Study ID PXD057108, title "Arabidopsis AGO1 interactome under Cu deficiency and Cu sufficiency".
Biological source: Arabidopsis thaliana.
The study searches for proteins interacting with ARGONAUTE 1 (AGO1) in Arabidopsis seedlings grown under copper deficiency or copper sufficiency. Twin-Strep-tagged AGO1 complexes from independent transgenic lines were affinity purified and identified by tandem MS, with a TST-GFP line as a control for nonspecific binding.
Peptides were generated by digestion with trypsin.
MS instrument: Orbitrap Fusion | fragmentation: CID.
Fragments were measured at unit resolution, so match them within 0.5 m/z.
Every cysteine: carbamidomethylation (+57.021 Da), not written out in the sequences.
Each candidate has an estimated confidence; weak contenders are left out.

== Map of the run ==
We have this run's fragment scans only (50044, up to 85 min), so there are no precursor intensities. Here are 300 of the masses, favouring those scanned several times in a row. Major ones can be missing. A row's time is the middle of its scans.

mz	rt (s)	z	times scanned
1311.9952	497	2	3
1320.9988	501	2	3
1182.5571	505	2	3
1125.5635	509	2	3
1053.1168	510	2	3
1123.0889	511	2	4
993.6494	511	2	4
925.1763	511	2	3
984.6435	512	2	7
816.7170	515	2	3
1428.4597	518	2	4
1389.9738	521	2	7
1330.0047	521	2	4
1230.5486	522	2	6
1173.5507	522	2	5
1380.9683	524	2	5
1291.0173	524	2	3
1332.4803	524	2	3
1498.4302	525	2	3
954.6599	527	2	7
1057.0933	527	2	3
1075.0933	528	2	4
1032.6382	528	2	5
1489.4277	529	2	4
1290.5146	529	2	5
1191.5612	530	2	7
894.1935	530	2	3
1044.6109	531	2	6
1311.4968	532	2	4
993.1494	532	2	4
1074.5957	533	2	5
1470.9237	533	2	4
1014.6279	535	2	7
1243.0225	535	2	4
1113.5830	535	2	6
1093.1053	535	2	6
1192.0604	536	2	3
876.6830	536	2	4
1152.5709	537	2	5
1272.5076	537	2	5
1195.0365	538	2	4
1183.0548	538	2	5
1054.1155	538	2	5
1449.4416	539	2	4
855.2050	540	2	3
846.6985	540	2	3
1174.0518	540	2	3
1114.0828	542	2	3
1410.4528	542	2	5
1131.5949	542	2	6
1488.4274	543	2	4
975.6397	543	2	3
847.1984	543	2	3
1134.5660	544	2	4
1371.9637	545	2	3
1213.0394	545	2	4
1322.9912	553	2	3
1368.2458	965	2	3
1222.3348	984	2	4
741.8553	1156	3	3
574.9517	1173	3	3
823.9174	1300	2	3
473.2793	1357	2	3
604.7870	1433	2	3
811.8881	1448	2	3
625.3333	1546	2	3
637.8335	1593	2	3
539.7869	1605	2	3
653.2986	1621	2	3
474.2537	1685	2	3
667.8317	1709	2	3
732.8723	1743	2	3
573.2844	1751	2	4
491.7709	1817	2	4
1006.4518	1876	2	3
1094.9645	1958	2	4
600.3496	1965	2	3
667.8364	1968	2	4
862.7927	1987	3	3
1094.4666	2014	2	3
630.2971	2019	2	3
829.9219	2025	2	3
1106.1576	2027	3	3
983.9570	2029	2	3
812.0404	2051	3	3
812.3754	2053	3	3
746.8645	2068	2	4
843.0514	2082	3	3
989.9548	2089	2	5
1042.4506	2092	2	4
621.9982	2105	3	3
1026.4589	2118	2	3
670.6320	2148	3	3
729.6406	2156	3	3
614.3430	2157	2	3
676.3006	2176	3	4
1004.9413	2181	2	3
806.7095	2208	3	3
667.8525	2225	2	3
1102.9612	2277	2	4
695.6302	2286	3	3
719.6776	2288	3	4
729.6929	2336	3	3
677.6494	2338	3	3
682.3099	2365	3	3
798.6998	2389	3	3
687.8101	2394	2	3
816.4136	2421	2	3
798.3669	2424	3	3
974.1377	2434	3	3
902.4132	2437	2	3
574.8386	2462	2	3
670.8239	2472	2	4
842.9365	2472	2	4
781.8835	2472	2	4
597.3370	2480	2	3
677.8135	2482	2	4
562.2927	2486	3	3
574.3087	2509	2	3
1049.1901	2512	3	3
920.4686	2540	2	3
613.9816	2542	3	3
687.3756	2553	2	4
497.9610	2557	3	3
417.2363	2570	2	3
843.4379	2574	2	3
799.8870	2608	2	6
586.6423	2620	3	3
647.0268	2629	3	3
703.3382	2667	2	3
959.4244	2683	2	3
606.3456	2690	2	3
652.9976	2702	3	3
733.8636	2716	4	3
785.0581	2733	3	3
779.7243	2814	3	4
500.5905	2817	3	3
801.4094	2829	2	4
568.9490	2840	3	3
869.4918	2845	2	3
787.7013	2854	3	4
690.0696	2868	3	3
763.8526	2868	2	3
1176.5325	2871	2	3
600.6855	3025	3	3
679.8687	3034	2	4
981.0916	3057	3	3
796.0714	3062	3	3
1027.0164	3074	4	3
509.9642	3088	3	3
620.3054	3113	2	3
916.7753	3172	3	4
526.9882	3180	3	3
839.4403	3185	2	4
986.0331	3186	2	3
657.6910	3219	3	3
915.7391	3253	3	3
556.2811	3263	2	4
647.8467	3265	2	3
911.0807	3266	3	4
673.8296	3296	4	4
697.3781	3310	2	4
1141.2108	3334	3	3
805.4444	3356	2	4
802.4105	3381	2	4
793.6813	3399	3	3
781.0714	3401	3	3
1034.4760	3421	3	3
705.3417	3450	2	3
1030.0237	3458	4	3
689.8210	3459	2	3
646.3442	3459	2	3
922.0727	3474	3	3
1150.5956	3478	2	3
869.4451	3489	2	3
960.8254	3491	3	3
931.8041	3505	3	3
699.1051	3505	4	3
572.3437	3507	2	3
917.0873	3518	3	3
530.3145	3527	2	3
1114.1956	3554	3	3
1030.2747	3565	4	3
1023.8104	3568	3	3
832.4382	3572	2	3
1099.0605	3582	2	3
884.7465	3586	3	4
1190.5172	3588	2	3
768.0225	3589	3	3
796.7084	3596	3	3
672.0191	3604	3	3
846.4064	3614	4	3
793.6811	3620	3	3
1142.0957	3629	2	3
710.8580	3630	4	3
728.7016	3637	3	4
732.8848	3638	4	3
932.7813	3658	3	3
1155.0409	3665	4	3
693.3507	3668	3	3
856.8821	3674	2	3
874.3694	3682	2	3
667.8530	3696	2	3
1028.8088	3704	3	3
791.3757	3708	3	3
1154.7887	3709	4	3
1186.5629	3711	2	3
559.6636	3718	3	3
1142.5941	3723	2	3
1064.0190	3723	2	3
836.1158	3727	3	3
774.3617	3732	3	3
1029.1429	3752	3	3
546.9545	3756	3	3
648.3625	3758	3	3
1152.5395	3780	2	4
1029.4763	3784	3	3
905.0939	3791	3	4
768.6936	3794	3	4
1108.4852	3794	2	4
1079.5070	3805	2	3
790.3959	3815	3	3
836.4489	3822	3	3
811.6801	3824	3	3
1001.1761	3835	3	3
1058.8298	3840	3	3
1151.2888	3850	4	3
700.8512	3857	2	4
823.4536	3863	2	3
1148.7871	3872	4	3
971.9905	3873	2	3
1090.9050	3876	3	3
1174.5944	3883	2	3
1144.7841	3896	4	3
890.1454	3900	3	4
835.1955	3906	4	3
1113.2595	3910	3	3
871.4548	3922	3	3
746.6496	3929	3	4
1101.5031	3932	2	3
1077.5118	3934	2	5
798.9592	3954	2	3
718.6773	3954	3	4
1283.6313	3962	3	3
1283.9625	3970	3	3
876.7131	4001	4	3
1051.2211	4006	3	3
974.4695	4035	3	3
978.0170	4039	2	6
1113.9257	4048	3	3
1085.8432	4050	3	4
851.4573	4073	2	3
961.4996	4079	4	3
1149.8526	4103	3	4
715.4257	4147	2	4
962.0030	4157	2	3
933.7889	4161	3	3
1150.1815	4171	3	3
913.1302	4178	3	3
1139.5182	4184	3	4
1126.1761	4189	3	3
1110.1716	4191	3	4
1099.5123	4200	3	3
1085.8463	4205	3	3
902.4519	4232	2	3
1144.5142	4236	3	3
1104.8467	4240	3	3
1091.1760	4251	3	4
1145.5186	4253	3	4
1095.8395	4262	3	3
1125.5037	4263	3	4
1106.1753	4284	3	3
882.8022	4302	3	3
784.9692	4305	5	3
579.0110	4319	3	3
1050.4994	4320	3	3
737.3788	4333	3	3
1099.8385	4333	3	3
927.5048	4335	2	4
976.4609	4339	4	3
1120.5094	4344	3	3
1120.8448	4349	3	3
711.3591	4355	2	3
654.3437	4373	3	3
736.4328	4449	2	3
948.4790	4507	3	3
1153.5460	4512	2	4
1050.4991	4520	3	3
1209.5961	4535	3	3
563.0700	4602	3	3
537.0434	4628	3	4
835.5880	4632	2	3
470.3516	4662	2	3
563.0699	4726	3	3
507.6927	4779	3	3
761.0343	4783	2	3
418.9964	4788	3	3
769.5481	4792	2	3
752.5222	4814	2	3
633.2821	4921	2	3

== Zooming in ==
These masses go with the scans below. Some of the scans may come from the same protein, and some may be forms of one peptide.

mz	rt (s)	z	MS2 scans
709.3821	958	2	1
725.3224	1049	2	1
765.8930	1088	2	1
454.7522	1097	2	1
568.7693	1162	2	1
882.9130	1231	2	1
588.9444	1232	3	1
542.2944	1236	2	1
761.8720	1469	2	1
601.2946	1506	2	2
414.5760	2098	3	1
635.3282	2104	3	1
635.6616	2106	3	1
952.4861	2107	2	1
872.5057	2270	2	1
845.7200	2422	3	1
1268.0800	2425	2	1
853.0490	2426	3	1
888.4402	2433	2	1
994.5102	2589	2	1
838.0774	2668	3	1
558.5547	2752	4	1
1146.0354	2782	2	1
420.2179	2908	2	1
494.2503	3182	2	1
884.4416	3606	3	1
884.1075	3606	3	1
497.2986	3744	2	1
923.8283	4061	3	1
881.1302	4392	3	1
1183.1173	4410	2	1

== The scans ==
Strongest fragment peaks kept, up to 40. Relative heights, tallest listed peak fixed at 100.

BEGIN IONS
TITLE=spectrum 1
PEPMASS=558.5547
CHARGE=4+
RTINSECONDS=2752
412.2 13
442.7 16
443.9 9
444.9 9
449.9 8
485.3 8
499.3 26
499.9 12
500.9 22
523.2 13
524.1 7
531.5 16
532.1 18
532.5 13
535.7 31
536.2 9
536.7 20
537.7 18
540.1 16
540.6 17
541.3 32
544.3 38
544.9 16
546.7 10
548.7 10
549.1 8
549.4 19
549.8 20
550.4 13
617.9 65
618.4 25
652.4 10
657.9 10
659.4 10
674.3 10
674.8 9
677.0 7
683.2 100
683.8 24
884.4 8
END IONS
Shortlist: unassigned

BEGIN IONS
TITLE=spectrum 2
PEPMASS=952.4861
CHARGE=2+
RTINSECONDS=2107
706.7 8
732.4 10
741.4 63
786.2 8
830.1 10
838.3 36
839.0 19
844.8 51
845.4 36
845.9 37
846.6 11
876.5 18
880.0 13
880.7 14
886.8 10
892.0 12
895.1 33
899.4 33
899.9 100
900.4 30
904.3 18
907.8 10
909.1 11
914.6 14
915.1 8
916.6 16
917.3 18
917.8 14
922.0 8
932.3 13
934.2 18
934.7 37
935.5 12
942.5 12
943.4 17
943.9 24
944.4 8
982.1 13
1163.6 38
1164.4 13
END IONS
Shortlist:
1. KRLEVDYGLSGPNEGNR, 90%
Protein: Protein RRC1 (RRC1, Q9C5J3)
Peak identities: 741.4 -> b6, 1163.6 -> y11, 904.3 -> b7, 876.5 -> a7, 1164.4 -> y11 13C

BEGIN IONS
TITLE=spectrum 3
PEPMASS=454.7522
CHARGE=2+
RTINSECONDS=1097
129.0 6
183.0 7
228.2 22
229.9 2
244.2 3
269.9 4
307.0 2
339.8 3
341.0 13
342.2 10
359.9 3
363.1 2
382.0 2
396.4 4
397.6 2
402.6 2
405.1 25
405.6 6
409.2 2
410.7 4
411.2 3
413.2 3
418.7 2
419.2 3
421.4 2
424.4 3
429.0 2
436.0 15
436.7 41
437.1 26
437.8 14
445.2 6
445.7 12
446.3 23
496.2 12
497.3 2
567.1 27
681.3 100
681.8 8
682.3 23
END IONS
Shortlist:
1. VKNASAYR, 99%
Protein: Protein RRC1 (RRC1, Q9C5J3) (or a close relative)
Peak identities: 681.3 -> y6, 567.1 -> y5, 405.1 -> y7 2+, 228.2 -> b2, 341.0 -> y6 2+, 496.2 -> y4, 445.7 -> precursor-H2O 2+, 342.2 -> b3, 413.2 -> b4, 409.2 -> y3, 497.3 -> y4 13C

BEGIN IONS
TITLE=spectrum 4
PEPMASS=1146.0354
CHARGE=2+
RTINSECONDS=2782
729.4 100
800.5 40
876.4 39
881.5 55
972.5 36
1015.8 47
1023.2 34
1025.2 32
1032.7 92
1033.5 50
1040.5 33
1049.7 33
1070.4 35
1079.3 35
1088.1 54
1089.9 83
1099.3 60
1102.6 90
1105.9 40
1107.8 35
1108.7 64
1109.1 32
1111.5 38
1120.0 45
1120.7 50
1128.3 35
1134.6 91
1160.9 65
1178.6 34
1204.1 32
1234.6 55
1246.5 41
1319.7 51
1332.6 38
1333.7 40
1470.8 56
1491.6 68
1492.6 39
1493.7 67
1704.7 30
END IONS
Shortlist:
1. SGVSGVTSFHSICGDAPEIENK, 90%
Protein: Protein RRC1 (RRC1, Q9C5J3)
Peak identities: 729.4 -> y6, 1102.6 -> y21 2+, 1491.6 -> b15, 1319.7 -> b13, 800.5 -> y7, 1333.7 -> y12 13C, 1492.6 -> b15 13C, 1332.6 -> y12, 972.5 -> y9

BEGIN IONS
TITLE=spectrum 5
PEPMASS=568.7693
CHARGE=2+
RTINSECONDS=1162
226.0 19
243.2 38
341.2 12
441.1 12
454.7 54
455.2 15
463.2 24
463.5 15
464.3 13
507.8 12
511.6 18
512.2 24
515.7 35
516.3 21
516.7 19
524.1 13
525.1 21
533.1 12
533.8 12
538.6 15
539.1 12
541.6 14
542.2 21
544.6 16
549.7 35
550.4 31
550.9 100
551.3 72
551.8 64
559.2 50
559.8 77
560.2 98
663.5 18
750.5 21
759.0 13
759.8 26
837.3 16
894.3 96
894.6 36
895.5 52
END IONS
Shortlist:
1. NQGSSSLSSNR, 99%
Protein: H/ACA ribonucleoprotein complex non-core subunit NAF1 (AT9943_LOCUS229, A0A7G2DTZ7)
Peak identities: 560.2 -> precursor-H2O 2+, 894.3 -> y9, 243.2 -> b2, 463.2 -> y4, 750.5 -> y7, 226.0 -> b2-NH3, 663.5 -> y6, 837.3 -> y8

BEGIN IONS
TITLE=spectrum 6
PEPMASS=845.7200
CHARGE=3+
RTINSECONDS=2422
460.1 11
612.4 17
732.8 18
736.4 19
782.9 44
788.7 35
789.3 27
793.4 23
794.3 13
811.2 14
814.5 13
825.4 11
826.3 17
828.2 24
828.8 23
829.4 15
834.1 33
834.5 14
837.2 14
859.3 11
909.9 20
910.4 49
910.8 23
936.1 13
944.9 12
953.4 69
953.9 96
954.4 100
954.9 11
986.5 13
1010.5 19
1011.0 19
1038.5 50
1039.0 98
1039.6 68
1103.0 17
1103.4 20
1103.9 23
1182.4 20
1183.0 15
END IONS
Shortlist:
1. TASAEGLSTNTGEEASAITHDETSR, 90%
Protein: Membrane steroid-binding protein 2 (MSBP2, Q9M2Z4)
Peak identities: 953.4 -> y18 2+, 1038.5 -> y20 2+, 788.7 -> y23 3+, 789.3 -> b17 2+, 909.9 -> y17 2+, 1182.4 -> y23 2+, 1103.4 -> y21 2+, 612.4 -> b7-H2O, 859.3 -> y16 2+, 460.1 -> b5

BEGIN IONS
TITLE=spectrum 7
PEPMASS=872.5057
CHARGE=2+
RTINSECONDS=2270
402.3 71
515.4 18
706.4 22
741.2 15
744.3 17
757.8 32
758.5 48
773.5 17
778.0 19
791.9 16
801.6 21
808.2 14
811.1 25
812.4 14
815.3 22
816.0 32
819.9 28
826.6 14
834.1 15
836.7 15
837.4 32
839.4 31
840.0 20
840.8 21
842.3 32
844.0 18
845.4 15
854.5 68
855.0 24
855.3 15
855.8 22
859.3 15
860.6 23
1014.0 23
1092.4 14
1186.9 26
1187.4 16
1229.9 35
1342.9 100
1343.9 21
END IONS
Shortlist:
1. AFVGKEKNELILPASK, 90%
Protein: Protein RRC1 (RRC1, Q9C5J3)
Peak identities: 1342.9 -> b12, 402.3 -> y4, 1229.9 -> b11, 837.4 -> y15 2+, 1343.9 -> b12 13C, 515.4 -> y5

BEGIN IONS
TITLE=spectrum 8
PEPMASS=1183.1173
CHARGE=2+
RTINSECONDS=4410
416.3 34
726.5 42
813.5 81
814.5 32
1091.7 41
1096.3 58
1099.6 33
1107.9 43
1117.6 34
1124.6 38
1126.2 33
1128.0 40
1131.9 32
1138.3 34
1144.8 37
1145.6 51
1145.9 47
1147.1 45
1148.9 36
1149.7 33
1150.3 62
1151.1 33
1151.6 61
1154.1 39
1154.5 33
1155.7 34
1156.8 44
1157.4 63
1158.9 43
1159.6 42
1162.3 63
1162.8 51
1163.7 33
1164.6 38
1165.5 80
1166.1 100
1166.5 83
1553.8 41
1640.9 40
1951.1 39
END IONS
Shortlist:
1. RTETPLDVLVCNAAVYFPTAK, 60%
Protein: Protochlorophyllide reductase B, chloroplastic (PORB, P21218), if the peptide is right
Peak identities: 813.5 -> b7, 726.5 -> y6, 1124.6 -> b10, 416.3 -> y4, 814.5 -> b7 13C

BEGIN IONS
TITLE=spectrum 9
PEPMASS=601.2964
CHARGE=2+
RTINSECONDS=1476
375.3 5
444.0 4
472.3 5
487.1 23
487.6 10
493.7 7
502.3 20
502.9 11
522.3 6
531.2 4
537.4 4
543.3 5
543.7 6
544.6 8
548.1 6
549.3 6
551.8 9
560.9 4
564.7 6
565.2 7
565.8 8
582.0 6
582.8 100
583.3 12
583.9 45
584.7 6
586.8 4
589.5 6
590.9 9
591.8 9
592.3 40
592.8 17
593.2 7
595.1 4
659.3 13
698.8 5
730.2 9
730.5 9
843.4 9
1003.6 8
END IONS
Shortlist:
1. VVCLAHCSGAK, 99%
Protein: Glutathione gamma-glutamylcysteinyltransferase 1 (PCS1, Q9S7Z3)
Peak identities: 592.3 -> precursor-H2O 2+, 502.3 -> y9 2+, 659.3 -> y6, 551.8 -> y10 2+, 730.5 -> y7, 843.4 -> y8, 1003.6 -> y9, 522.3 -> y5, 543.3 -> b5, 472.3 -> b4

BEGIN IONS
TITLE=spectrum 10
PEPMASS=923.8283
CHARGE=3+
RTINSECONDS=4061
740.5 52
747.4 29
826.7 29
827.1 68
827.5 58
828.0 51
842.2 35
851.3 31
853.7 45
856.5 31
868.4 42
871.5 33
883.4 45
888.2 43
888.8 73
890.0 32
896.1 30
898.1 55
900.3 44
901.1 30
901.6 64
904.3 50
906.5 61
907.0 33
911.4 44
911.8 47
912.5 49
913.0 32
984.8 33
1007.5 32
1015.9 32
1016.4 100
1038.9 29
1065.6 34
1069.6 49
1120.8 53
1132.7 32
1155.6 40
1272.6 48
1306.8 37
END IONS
Shortlist:
1. KVNGIEVPLDLVGEPLDKIYDSAER, 60%
Protein: Uncharacterized protein At1g32220, chloroplastic (At1g32220, Q9FVR6), if the peptide is right
Peak identities: 740.5 -> y6, 853.7 -> y7, 1306.8 -> y11, 1015.9 -> y18 2+ or b19 2+

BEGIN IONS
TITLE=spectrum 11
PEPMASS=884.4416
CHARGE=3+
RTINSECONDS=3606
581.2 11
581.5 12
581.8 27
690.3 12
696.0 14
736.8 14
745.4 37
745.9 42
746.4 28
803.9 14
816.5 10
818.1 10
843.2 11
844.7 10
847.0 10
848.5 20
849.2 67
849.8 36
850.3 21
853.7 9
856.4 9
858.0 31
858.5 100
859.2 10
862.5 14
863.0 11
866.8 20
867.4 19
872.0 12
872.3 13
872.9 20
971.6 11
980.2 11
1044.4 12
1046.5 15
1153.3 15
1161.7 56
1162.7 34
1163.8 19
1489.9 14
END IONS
Shortlist:
1. ESSFYGGHGIVGAQVPLGCGIAFAQK with an M+1 precursor, 25%
Protein: Pyruvate dehydrogenase E1 component subunit alpha-1, mitochondrial (E1 ALPHA, P52901), if the peptide is right
Peak identities: 1161.7 -> y11, 745.9 -> b15 2+, 1162.7 -> y11 13C, 1153.3 -> b23 2+, 1046.5 -> y10-H2O, 696.0 -> b14 2+, 1489.9 -> b15, 581.5 -> y11 2+, 1044.4 -> b21 2+

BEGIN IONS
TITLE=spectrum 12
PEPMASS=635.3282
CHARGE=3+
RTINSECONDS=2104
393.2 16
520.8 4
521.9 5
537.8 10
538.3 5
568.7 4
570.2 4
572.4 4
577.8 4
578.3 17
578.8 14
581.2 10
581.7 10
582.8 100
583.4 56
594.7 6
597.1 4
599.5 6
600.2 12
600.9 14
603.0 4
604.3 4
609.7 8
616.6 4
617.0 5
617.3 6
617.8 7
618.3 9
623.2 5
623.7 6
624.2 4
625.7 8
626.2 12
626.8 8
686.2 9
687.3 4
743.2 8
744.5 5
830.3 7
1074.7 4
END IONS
Shortlist:
1. KRLEVDYGLSGPNEGNR, 90%
Protein: Protein RRC1 (RRC1, Q9C5J3)
Peak identities: 582.8 -> y11 2+, 600.9 -> b11-H2O 2+, 626.2 -> b5, 581.7 -> b10 2+, 537.8 -> b9 2+, 686.2 -> y6, 743.2 -> y7, 609.7 -> b11 2+, 830.3 -> y8, 687.3 -> y6 13C, 1074.7 -> b9

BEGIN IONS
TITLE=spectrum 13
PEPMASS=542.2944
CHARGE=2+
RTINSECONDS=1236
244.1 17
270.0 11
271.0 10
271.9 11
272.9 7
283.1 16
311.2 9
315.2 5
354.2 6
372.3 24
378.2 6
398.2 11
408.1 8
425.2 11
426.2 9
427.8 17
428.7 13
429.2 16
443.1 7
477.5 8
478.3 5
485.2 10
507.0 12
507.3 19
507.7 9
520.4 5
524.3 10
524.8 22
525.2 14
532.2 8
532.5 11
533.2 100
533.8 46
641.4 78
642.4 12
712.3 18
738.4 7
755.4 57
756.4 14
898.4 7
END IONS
Shortlist:
1. GGTINPGDKPK, 99%
Protein: Protein RRC1 (RRC1, Q9C5J3)
Peak identities: 533.2 -> precursor-H2O 2+, 641.4 -> y6, 755.4 -> y7, 372.3 -> y3, 712.3 -> b8, 244.1 -> y2, 756.4 -> y7 13C, 642.4 -> y6 13C, 425.2 -> b5-H2O, 485.2 -> y9 2+, 311.2 -> b4-H2O, 443.1 -> b5, 738.4 -> y7-NH3, 378.2 -> y7 2+, 354.2 -> y3-H2O

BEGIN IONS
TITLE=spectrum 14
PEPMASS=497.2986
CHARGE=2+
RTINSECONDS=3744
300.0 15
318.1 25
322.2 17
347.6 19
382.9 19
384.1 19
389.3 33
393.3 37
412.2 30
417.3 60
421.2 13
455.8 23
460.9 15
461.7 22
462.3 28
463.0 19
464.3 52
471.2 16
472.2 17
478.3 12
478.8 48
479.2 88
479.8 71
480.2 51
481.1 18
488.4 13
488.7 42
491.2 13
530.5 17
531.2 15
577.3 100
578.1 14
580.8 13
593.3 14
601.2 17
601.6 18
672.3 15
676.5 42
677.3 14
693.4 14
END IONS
Shortlist:
1. IGFVIAAFR, 99%
Protein: Pumilio homolog 5 (APUM5, Q9LJX4)
Peak identities: 577.3 -> y5, 417.3 -> b4, 464.3 -> y4, 676.5 -> y6, 393.3 -> y3, 322.2 -> y2, 530.5 -> b5, 677.3 -> y6 13C, 488.4 -> precursor-H2O 2+

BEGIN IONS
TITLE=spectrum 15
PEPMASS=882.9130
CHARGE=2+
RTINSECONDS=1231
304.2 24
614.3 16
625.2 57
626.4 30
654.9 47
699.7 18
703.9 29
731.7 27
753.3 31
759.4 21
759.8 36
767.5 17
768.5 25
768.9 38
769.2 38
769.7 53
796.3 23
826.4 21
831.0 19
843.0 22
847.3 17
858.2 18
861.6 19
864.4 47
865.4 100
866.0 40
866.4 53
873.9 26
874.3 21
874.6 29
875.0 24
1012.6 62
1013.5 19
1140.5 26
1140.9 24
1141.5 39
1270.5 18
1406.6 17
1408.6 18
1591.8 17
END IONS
Shortlist:
1. TQEHEKESASTYAAGR, 99%
Protein: Protein RRC1 (RRC1, Q9C5J3)
Peak identities: 865.4 -> b7-NH3 or y9-H2O, 1012.6 -> y10, 625.2 -> b5, 864.4 -> b7-H2O, 753.3 -> b6, 626.4 -> b5 13C, 703.9 -> y13 2+, 731.7 -> b13 2+, 1140.5 -> y11, 873.9 -> precursor-H2O 2+, 768.5 -> y14 2+, 796.3 -> y8, 759.4 -> y14-H2O 2+, 1013.5 -> y10 13C, 767.5 -> b14 2+, 1406.6 -> y13

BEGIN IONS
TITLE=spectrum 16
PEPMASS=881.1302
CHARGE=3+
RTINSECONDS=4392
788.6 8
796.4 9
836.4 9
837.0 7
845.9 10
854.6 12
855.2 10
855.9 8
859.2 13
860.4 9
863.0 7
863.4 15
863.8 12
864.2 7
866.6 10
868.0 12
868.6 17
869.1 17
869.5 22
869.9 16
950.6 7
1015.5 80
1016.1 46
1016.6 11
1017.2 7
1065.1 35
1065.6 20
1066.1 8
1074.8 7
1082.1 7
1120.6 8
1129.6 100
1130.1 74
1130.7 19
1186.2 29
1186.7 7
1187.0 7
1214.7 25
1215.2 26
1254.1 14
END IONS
Shortlist:
1. VNGIEVPLDLVGEPLDKIYDSAER, 90%
Protein: Uncharacterized protein At1g32220, chloroplastic (At1g32220, Q9FVR6)
Peak identities: 1129.6 -> y20 2+, 1015.5 -> y18 2+, 1065.1 -> y19 2+, 1186.2 -> y21 2+, 1214.7 -> y22 2+, 836.4 -> y7-NH3, 796.4 -> y14 2+, 1120.6 -> y20-H2O 2+

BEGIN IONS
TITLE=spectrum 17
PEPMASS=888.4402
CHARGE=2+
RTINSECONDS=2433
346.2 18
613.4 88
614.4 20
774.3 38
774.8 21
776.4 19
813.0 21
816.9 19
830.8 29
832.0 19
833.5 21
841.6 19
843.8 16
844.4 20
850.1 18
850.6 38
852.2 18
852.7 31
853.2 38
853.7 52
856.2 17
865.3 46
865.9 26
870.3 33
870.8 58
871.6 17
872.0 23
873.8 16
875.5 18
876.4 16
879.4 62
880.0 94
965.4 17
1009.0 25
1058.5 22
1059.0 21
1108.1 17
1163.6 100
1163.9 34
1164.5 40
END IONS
Compared with scan 2, this peptide measures about 128.09 Da lighter. Shared peaks include that scan's y11. Moved by the same mass: scan 2's b6 to 613.4 (b5 here), b7 to 776.4 (b6 here).
Shortlist:
1. RLEVDYGLSGPNEGNR, 90%
Protein: Protein RRC1 (RRC1, Q9C5J3)
Peak identities: 1163.6 -> y11, 613.4 -> b5, 879.4 -> precursor-H2O 2+, 833.5 -> b7, 614.4 -> b5 13C, 776.4 -> b6, 346.2 -> y3

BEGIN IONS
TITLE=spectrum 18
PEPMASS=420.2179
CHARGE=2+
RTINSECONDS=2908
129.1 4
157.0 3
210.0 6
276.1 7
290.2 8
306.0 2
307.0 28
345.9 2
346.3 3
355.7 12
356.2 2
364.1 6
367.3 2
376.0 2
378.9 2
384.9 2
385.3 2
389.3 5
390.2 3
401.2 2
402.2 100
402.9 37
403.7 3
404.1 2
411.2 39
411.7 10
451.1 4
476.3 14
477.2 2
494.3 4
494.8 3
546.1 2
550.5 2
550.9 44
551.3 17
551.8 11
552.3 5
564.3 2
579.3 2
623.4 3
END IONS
Shortlist:
1. [Acetyl]-SSFSITR, 99%
Protein: Protein RRC1 (RRC1, Q9C5J3)
Peak identities: 411.2 -> precursor-H2O 2+, 476.3 -> y4, 355.7 -> y6 2+, 276.1 -> y2, 364.1 -> b3, 389.3 -> y3, 451.1 -> b4, 346.3 -> b3-H2O, 623.4 -> y5, 477.2 -> y4 13C, 564.3 -> b5

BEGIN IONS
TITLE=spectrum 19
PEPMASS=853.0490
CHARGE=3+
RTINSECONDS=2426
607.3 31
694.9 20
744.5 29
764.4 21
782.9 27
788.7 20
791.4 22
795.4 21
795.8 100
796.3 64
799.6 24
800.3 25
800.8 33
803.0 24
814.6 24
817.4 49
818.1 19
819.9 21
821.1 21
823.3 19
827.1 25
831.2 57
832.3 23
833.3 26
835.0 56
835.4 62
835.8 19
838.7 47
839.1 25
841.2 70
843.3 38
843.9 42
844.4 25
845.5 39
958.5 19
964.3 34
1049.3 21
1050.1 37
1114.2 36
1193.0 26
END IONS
Shortlist:
1. TASAEGLSTNTGEEASAITHDETSR plus a sodium ion in place of a proton (+21.982 Da), site not determined, 40%
Protein: Membrane steroid-binding protein 2 (MSBP2, Q9M2Z4), if the peptide is right
Peak identities: 795.8 -> y23 3+, 845.5 -> y7, 1114.2 -> y21 2+, 964.3 -> y18 2+, 800.8 -> b17 2+, 607.3 -> y5, 744.5 -> y6, 1193.0 -> y23 2+, 791.4 -> b17-H2O 2+, 958.5 -> y8

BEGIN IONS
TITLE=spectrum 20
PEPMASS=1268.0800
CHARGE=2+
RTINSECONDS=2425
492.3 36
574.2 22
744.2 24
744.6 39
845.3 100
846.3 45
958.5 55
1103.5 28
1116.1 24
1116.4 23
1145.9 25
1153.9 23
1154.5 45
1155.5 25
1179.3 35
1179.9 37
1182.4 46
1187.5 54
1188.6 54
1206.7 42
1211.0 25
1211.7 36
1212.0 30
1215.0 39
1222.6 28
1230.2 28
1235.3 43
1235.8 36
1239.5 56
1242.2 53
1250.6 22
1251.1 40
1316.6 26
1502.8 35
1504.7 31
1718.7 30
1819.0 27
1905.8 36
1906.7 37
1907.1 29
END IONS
Shortlist:
1. TASAEGLSTNTGEEASAITHDETSR, 99%
Protein: Membrane steroid-binding protein 2 (MSBP2, Q9M2Z4)
Peak identities: 845.3 -> y7, 958.5 -> y8, 1187.5 -> y11, 1182.4 -> y23 2+, 846.3 -> y7 13C, 744.6 -> y6, 1906.7 -> y18 13C, 1905.8 -> y18, 492.3 -> y4, 1502.8 -> y14, 1103.5 -> y21 2+, 1819.0 -> y17, 1316.6 -> y12, 1116.4 -> y10

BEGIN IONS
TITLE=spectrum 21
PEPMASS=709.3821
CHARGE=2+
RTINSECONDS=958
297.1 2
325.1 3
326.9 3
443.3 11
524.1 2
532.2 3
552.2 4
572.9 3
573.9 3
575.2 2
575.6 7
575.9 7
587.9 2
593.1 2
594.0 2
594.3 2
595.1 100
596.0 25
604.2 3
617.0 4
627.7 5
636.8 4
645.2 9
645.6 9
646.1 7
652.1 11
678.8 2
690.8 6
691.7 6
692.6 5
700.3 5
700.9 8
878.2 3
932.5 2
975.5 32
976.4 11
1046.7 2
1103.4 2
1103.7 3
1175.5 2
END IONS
Shortlist:
1. KGEKPPHGTQNPK, 99%
Protein: NADH dehydrogenase [ubiquinone] flavoprotein 2, mitochondrial (At4g02580, O22769)
Peak identities: 975.5 -> y9, 976.4 -> y9 13C, 443.3 -> b4, 645.2 -> y12 2+, 617.0 -> y11 2+, 1103.7 -> y10, 297.1 -> b3-H2O, 932.5 -> b9

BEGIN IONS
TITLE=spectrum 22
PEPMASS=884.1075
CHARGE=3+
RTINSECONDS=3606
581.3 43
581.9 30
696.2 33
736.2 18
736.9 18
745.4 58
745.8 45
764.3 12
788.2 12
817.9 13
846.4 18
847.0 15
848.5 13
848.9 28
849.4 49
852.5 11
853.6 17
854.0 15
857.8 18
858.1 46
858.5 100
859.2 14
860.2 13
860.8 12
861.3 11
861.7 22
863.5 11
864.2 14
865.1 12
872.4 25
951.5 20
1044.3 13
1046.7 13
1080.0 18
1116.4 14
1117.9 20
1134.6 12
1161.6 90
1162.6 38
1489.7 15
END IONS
Shortlist:
1. ESSFYGGHGIVGAQVPLGCGIAFAQK, 90%
Protein: Pyruvate dehydrogenase E1 component subunit alpha-1, mitochondrial (E1 ALPHA, P52901)
Peak identities: 1161.6 -> y11, 745.4 -> b15 2+, 581.3 -> y11 2+, 1162.6 -> y11 13C, 696.2 -> b14 2+, 951.5 -> y9, 1080.0 -> b22 2+, 1489.7 -> b15, 1116.4 -> b11-H2O, 1044.3 -> b21 2+, 1046.7 -> y10-H2O, 1134.6 -> b11

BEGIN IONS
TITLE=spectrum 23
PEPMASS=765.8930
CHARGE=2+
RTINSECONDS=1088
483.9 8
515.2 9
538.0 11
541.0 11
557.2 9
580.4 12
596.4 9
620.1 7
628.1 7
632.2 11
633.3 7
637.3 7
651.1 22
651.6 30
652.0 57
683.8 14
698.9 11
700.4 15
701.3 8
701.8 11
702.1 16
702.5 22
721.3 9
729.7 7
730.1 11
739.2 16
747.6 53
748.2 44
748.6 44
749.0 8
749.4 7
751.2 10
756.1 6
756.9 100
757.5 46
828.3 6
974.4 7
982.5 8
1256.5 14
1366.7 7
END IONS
Shortlist:
1. EAELNAQKDQEKK, 90%
Protein: Heat shock 70 kDa protein 9, mitochondrial (HSP70-9, Q8GUM2)
Peak identities: 756.9 -> precursor-H2O 2+, 1256.5 -> b11, 701.8 -> y12 2+, 515.2 -> y4-NH3, 557.2 -> b5, 982.5 -> b9-NH3, 974.4 -> y8, 628.1 -> b6, 1366.7 -> b12-H2O, 756.1 -> b7

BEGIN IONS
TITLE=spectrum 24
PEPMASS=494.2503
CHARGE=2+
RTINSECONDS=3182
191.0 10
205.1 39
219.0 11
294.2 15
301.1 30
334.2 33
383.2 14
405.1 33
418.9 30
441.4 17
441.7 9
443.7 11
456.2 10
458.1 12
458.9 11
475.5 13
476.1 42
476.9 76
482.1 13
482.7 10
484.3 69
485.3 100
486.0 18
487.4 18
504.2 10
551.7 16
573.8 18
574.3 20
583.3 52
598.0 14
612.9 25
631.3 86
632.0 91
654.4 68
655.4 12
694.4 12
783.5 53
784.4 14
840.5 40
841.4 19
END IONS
Shortlist:
1. SMHKEVEK, 95%
Protein: YacP-like NYN domain protein (At2g02410, A0A1P8AYT1)
Peak identities: 485.3 -> precursor-H2O 2+, 632.0 -> y5, 219.0 -> b2, 504.2 -> y4, 191.0 -> a2

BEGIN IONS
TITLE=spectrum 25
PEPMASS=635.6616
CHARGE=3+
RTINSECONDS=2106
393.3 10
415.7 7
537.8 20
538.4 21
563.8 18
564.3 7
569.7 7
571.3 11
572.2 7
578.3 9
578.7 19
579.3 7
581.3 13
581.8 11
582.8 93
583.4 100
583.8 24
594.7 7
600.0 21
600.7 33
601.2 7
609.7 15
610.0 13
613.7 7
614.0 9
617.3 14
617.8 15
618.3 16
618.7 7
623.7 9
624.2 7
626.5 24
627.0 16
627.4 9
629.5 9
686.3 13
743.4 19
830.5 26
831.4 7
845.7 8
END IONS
Shortlist:
1. KRLEVDYGLSGPNEGNR with an M+1 precursor, 85%
Protein: Protein RRC1 (RRC1, Q9C5J3)
Peak identities: 582.8 -> y11 2+, 830.5 -> y8, 626.5 -> b5, 537.8 -> b9 2+, 743.4 -> y7, 686.3 -> y6, 610.0 -> b11 2+, 581.3 -> b10 2+, 629.5 -> precursor-H2O 3+, 415.7 -> y8 2+, 831.4 -> y8 13C

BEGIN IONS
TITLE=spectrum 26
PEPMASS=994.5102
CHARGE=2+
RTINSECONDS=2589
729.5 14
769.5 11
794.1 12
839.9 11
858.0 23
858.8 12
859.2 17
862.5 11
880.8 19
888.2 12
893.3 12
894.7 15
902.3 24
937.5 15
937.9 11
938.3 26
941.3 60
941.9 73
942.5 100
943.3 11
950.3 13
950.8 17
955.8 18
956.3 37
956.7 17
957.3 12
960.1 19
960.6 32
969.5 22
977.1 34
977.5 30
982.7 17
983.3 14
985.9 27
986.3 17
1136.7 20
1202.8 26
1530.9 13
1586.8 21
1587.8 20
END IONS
Shortlist:
1. CIKGPDDSEGTVVTGVVVR, 90%
Protein: Glutathione gamma-glutamylcysteinyltransferase 1 (PCS1, Q9S7Z3)
Peak identities: 1202.8 -> y12, 858.0 -> y17 2+ or b17 2+, 1586.8 -> y16, 1587.8 -> y16 13C, 729.5 -> y7, 794.1 -> y16 2+, 769.5 -> b7-NH3

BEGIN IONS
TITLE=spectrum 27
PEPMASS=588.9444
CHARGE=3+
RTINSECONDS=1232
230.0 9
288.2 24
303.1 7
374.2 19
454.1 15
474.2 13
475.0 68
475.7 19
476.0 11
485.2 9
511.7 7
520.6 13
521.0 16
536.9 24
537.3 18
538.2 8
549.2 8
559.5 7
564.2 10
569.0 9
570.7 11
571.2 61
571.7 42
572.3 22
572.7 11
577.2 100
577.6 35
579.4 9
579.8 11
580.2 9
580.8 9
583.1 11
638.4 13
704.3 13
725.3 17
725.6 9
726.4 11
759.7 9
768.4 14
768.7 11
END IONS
Shortlist:
1. TQEHEKESASTYAAGR, 99%
Protein: Protein RRC1 (RRC1, Q9C5J3)
Peak identities: 571.2 -> y11 2+, 374.2 -> y4, 537.3 -> y5, 521.0 -> b9 2+, 768.4 -> y14 2+, 704.3 -> y13 2+, 638.4 -> y6, 583.1 -> precursor-H2O 3+, 564.2 -> b10 2+, 485.2 -> b8 2+, 538.2 -> y5 13C, 303.1 -> y3, 511.7 -> b9-H2O 2+

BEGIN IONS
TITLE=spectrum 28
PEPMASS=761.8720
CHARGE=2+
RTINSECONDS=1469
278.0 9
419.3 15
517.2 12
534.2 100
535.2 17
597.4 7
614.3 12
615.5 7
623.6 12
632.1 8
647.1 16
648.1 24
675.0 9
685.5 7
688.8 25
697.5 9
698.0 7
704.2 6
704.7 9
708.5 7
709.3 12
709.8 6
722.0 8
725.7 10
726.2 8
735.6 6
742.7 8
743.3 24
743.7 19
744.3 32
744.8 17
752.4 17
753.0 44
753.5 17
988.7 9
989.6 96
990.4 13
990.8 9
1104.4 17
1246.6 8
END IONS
Shortlist:
1. RFDDPQTQKEMK, 90%
Protein: Heat shock 70 kDa protein 9, mitochondrial (HSP70-9, Q8GUM2)
Peak identities: 534.2 -> b4, 989.6 -> y8, 753.0 -> precursor-H2O 2+, 688.8 -> b11 2+, 1104.4 -> y9, 419.3 -> b3, 614.3 -> b5-NH3, 517.2 -> b4-NH3, 675.0 -> y11-H2O 2+, 278.0 -> y2

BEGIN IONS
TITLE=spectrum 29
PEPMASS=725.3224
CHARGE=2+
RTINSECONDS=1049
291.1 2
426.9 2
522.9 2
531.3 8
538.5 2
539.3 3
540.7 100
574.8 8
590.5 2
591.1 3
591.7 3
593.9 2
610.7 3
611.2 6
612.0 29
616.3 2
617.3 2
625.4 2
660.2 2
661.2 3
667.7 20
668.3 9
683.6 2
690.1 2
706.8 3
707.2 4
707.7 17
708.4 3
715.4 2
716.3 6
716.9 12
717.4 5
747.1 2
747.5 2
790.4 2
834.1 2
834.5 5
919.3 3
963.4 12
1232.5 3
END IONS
Shortlist:
1. DGEGKESSEPSEAK, 99%
Protein: Membrane steroid-binding protein 2 (MSBP2, Q9M2Z4)
Peak identities: 667.7 -> y13 2+, 963.4 -> y9, 574.8 -> y11 2+, 531.3 -> y5, 716.3 -> precursor-H2O 2+, 834.5 -> y8, 919.3 -> b9, 1232.5 -> b12, 616.3 -> b6, 790.4 -> b8

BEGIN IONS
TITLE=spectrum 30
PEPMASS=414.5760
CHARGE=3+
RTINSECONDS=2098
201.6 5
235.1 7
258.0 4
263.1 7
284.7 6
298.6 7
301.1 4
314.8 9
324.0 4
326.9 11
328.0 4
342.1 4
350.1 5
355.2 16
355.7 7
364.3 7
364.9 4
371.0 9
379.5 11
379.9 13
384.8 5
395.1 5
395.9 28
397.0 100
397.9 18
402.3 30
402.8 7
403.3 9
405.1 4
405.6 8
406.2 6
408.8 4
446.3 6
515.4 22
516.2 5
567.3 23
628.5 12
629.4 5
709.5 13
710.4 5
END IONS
Shortlist:
1. EKNELILPASK, 99%
Protein: Protein RRC1 (RRC1, Q9C5J3)
Peak identities: 402.3 -> y4, 515.4 -> y5, 355.2 -> b3-NH3 or b6-H2O 2+, 709.5 -> b6-H2O, 628.5 -> y6, 314.8 -> y6 2+, 364.3 -> b6 2+, 629.4 -> y6 13C, 516.2 -> y5 13C

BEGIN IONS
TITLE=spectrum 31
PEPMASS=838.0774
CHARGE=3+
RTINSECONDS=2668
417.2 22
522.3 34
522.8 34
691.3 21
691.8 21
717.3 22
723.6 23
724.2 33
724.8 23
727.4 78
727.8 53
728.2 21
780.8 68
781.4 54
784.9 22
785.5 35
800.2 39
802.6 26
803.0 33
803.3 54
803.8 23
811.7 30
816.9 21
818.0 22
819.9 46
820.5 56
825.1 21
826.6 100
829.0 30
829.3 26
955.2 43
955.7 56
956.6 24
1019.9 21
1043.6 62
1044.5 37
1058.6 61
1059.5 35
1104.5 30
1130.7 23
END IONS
Shortlist: unassigned

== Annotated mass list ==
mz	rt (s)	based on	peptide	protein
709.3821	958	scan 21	KGEKPPHGTQNPK	At4g02580
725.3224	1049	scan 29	DGEGKESSEPSEAK	MSBP2
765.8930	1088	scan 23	EAELNAQKDQEKK	HSP70-9
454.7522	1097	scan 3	VKNASAYR	RRC1 (or a close relative)
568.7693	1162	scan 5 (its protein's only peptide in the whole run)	NQGSSSLSSNR	H/ACA ribonucleoprotein complex non-core subunit NAF1 (A0A7G2DTZ7) (rests on one peptide)
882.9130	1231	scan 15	TQEHEKESASTYAAGR	RRC1
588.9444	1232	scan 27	TQEHEKESASTYAAGR	RRC1
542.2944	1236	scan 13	GGTINPGDKPK	RRC1
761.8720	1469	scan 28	RFDDPQTQKEMK	HSP70-9
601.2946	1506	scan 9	VVCLAHCSGAK	PCS1
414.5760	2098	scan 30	EKNELILPASK	RRC1
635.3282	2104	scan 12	KRLEVDYGLSGPNEGNR	RRC1
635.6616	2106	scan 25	KRLEVDYGLSGPNEGNR with an M+1 precursor	RRC1
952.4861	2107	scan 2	KRLEVDYGLSGPNEGNR	RRC1
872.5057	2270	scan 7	AFVGKEKNELILPASK	RRC1
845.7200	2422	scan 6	TASAEGLSTNTGEEASAITHDETSR	MSBP2
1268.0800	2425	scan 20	TASAEGLSTNTGEEASAITHDETSR	MSBP2
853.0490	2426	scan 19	TASAEGLSTNTGEEASAITHDETSR with a sodium ion in place of a proton (+21.982 Da); the site is not settled (only a guess)	MSBP2, if the peptide is right
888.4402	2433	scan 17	RLEVDYGLSGPNEGNR	RRC1
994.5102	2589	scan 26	CIKGPDDSEGTVVTGVVVR	PCS1
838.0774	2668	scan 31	not assigned	-
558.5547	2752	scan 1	not assigned	-
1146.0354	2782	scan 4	SGVSGVTSFHSICGDAPEIENK	RRC1
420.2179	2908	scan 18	[Acetyl]-SSFSITR	RRC1
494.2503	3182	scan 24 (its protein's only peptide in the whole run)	SMHKEVEK	YacP-like NYN domain protein (A0A1P8AYT1) (rests on one peptide)
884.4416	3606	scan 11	ESSFYGGHGIVGAQVPLGCGIAFAQK with an M+1 precursor (only a guess)	E1 ALPHA, if the peptide is right
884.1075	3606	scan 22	ESSFYGGHGIVGAQVPLGCGIAFAQK	E1 ALPHA
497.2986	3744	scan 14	IGFVIAAFR	APUM5
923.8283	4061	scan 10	KVNGIEVPLDLVGEPLDKIYDSAER (uncertain)	At1g32220, if the peptide is right
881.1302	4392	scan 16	VNGIEVPLDLVGEPLDKIYDSAER	At1g32220
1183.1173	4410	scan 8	RTETPLDVLVCNAAVYFPTAK (uncertain)	PORB, if the peptide is right

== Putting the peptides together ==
- Scans 2, 3, 4, 7, 12, 13, 15, 17, 18, 25, 27 and 30: 9 peptides of Protein RRC1 (RRC1, Q9C5J3). These scans cover residues 2-8, 55-65, 412-427, 512-519, 581-602, 727-742 and 833-849 of its 946 residues. 1 of the peptides could also come from a close relative.
- Scans 6, 20 and 29: 2 peptides of Membrane steroid-binding protein 2 (MSBP2, Q9M2Z4). These scans cover residues 170-208 of its 233 residues. Scan 19 may belong here too.
- Scans 9 and 26: 2 peptides of Glutathione gamma-glutamylcysteinyltransferase 1 (PCS1, Q9S7Z3). These scans cover residues 107-117 and 366-384 of its 485 residues.
- Scans 23 and 28: 2 peptides of Heat shock 70 kDa protein 9, mitochondrial (HSP70-9, Q8GUM2). These scans cover residues 126-137 and 562-574 of its 682 residues.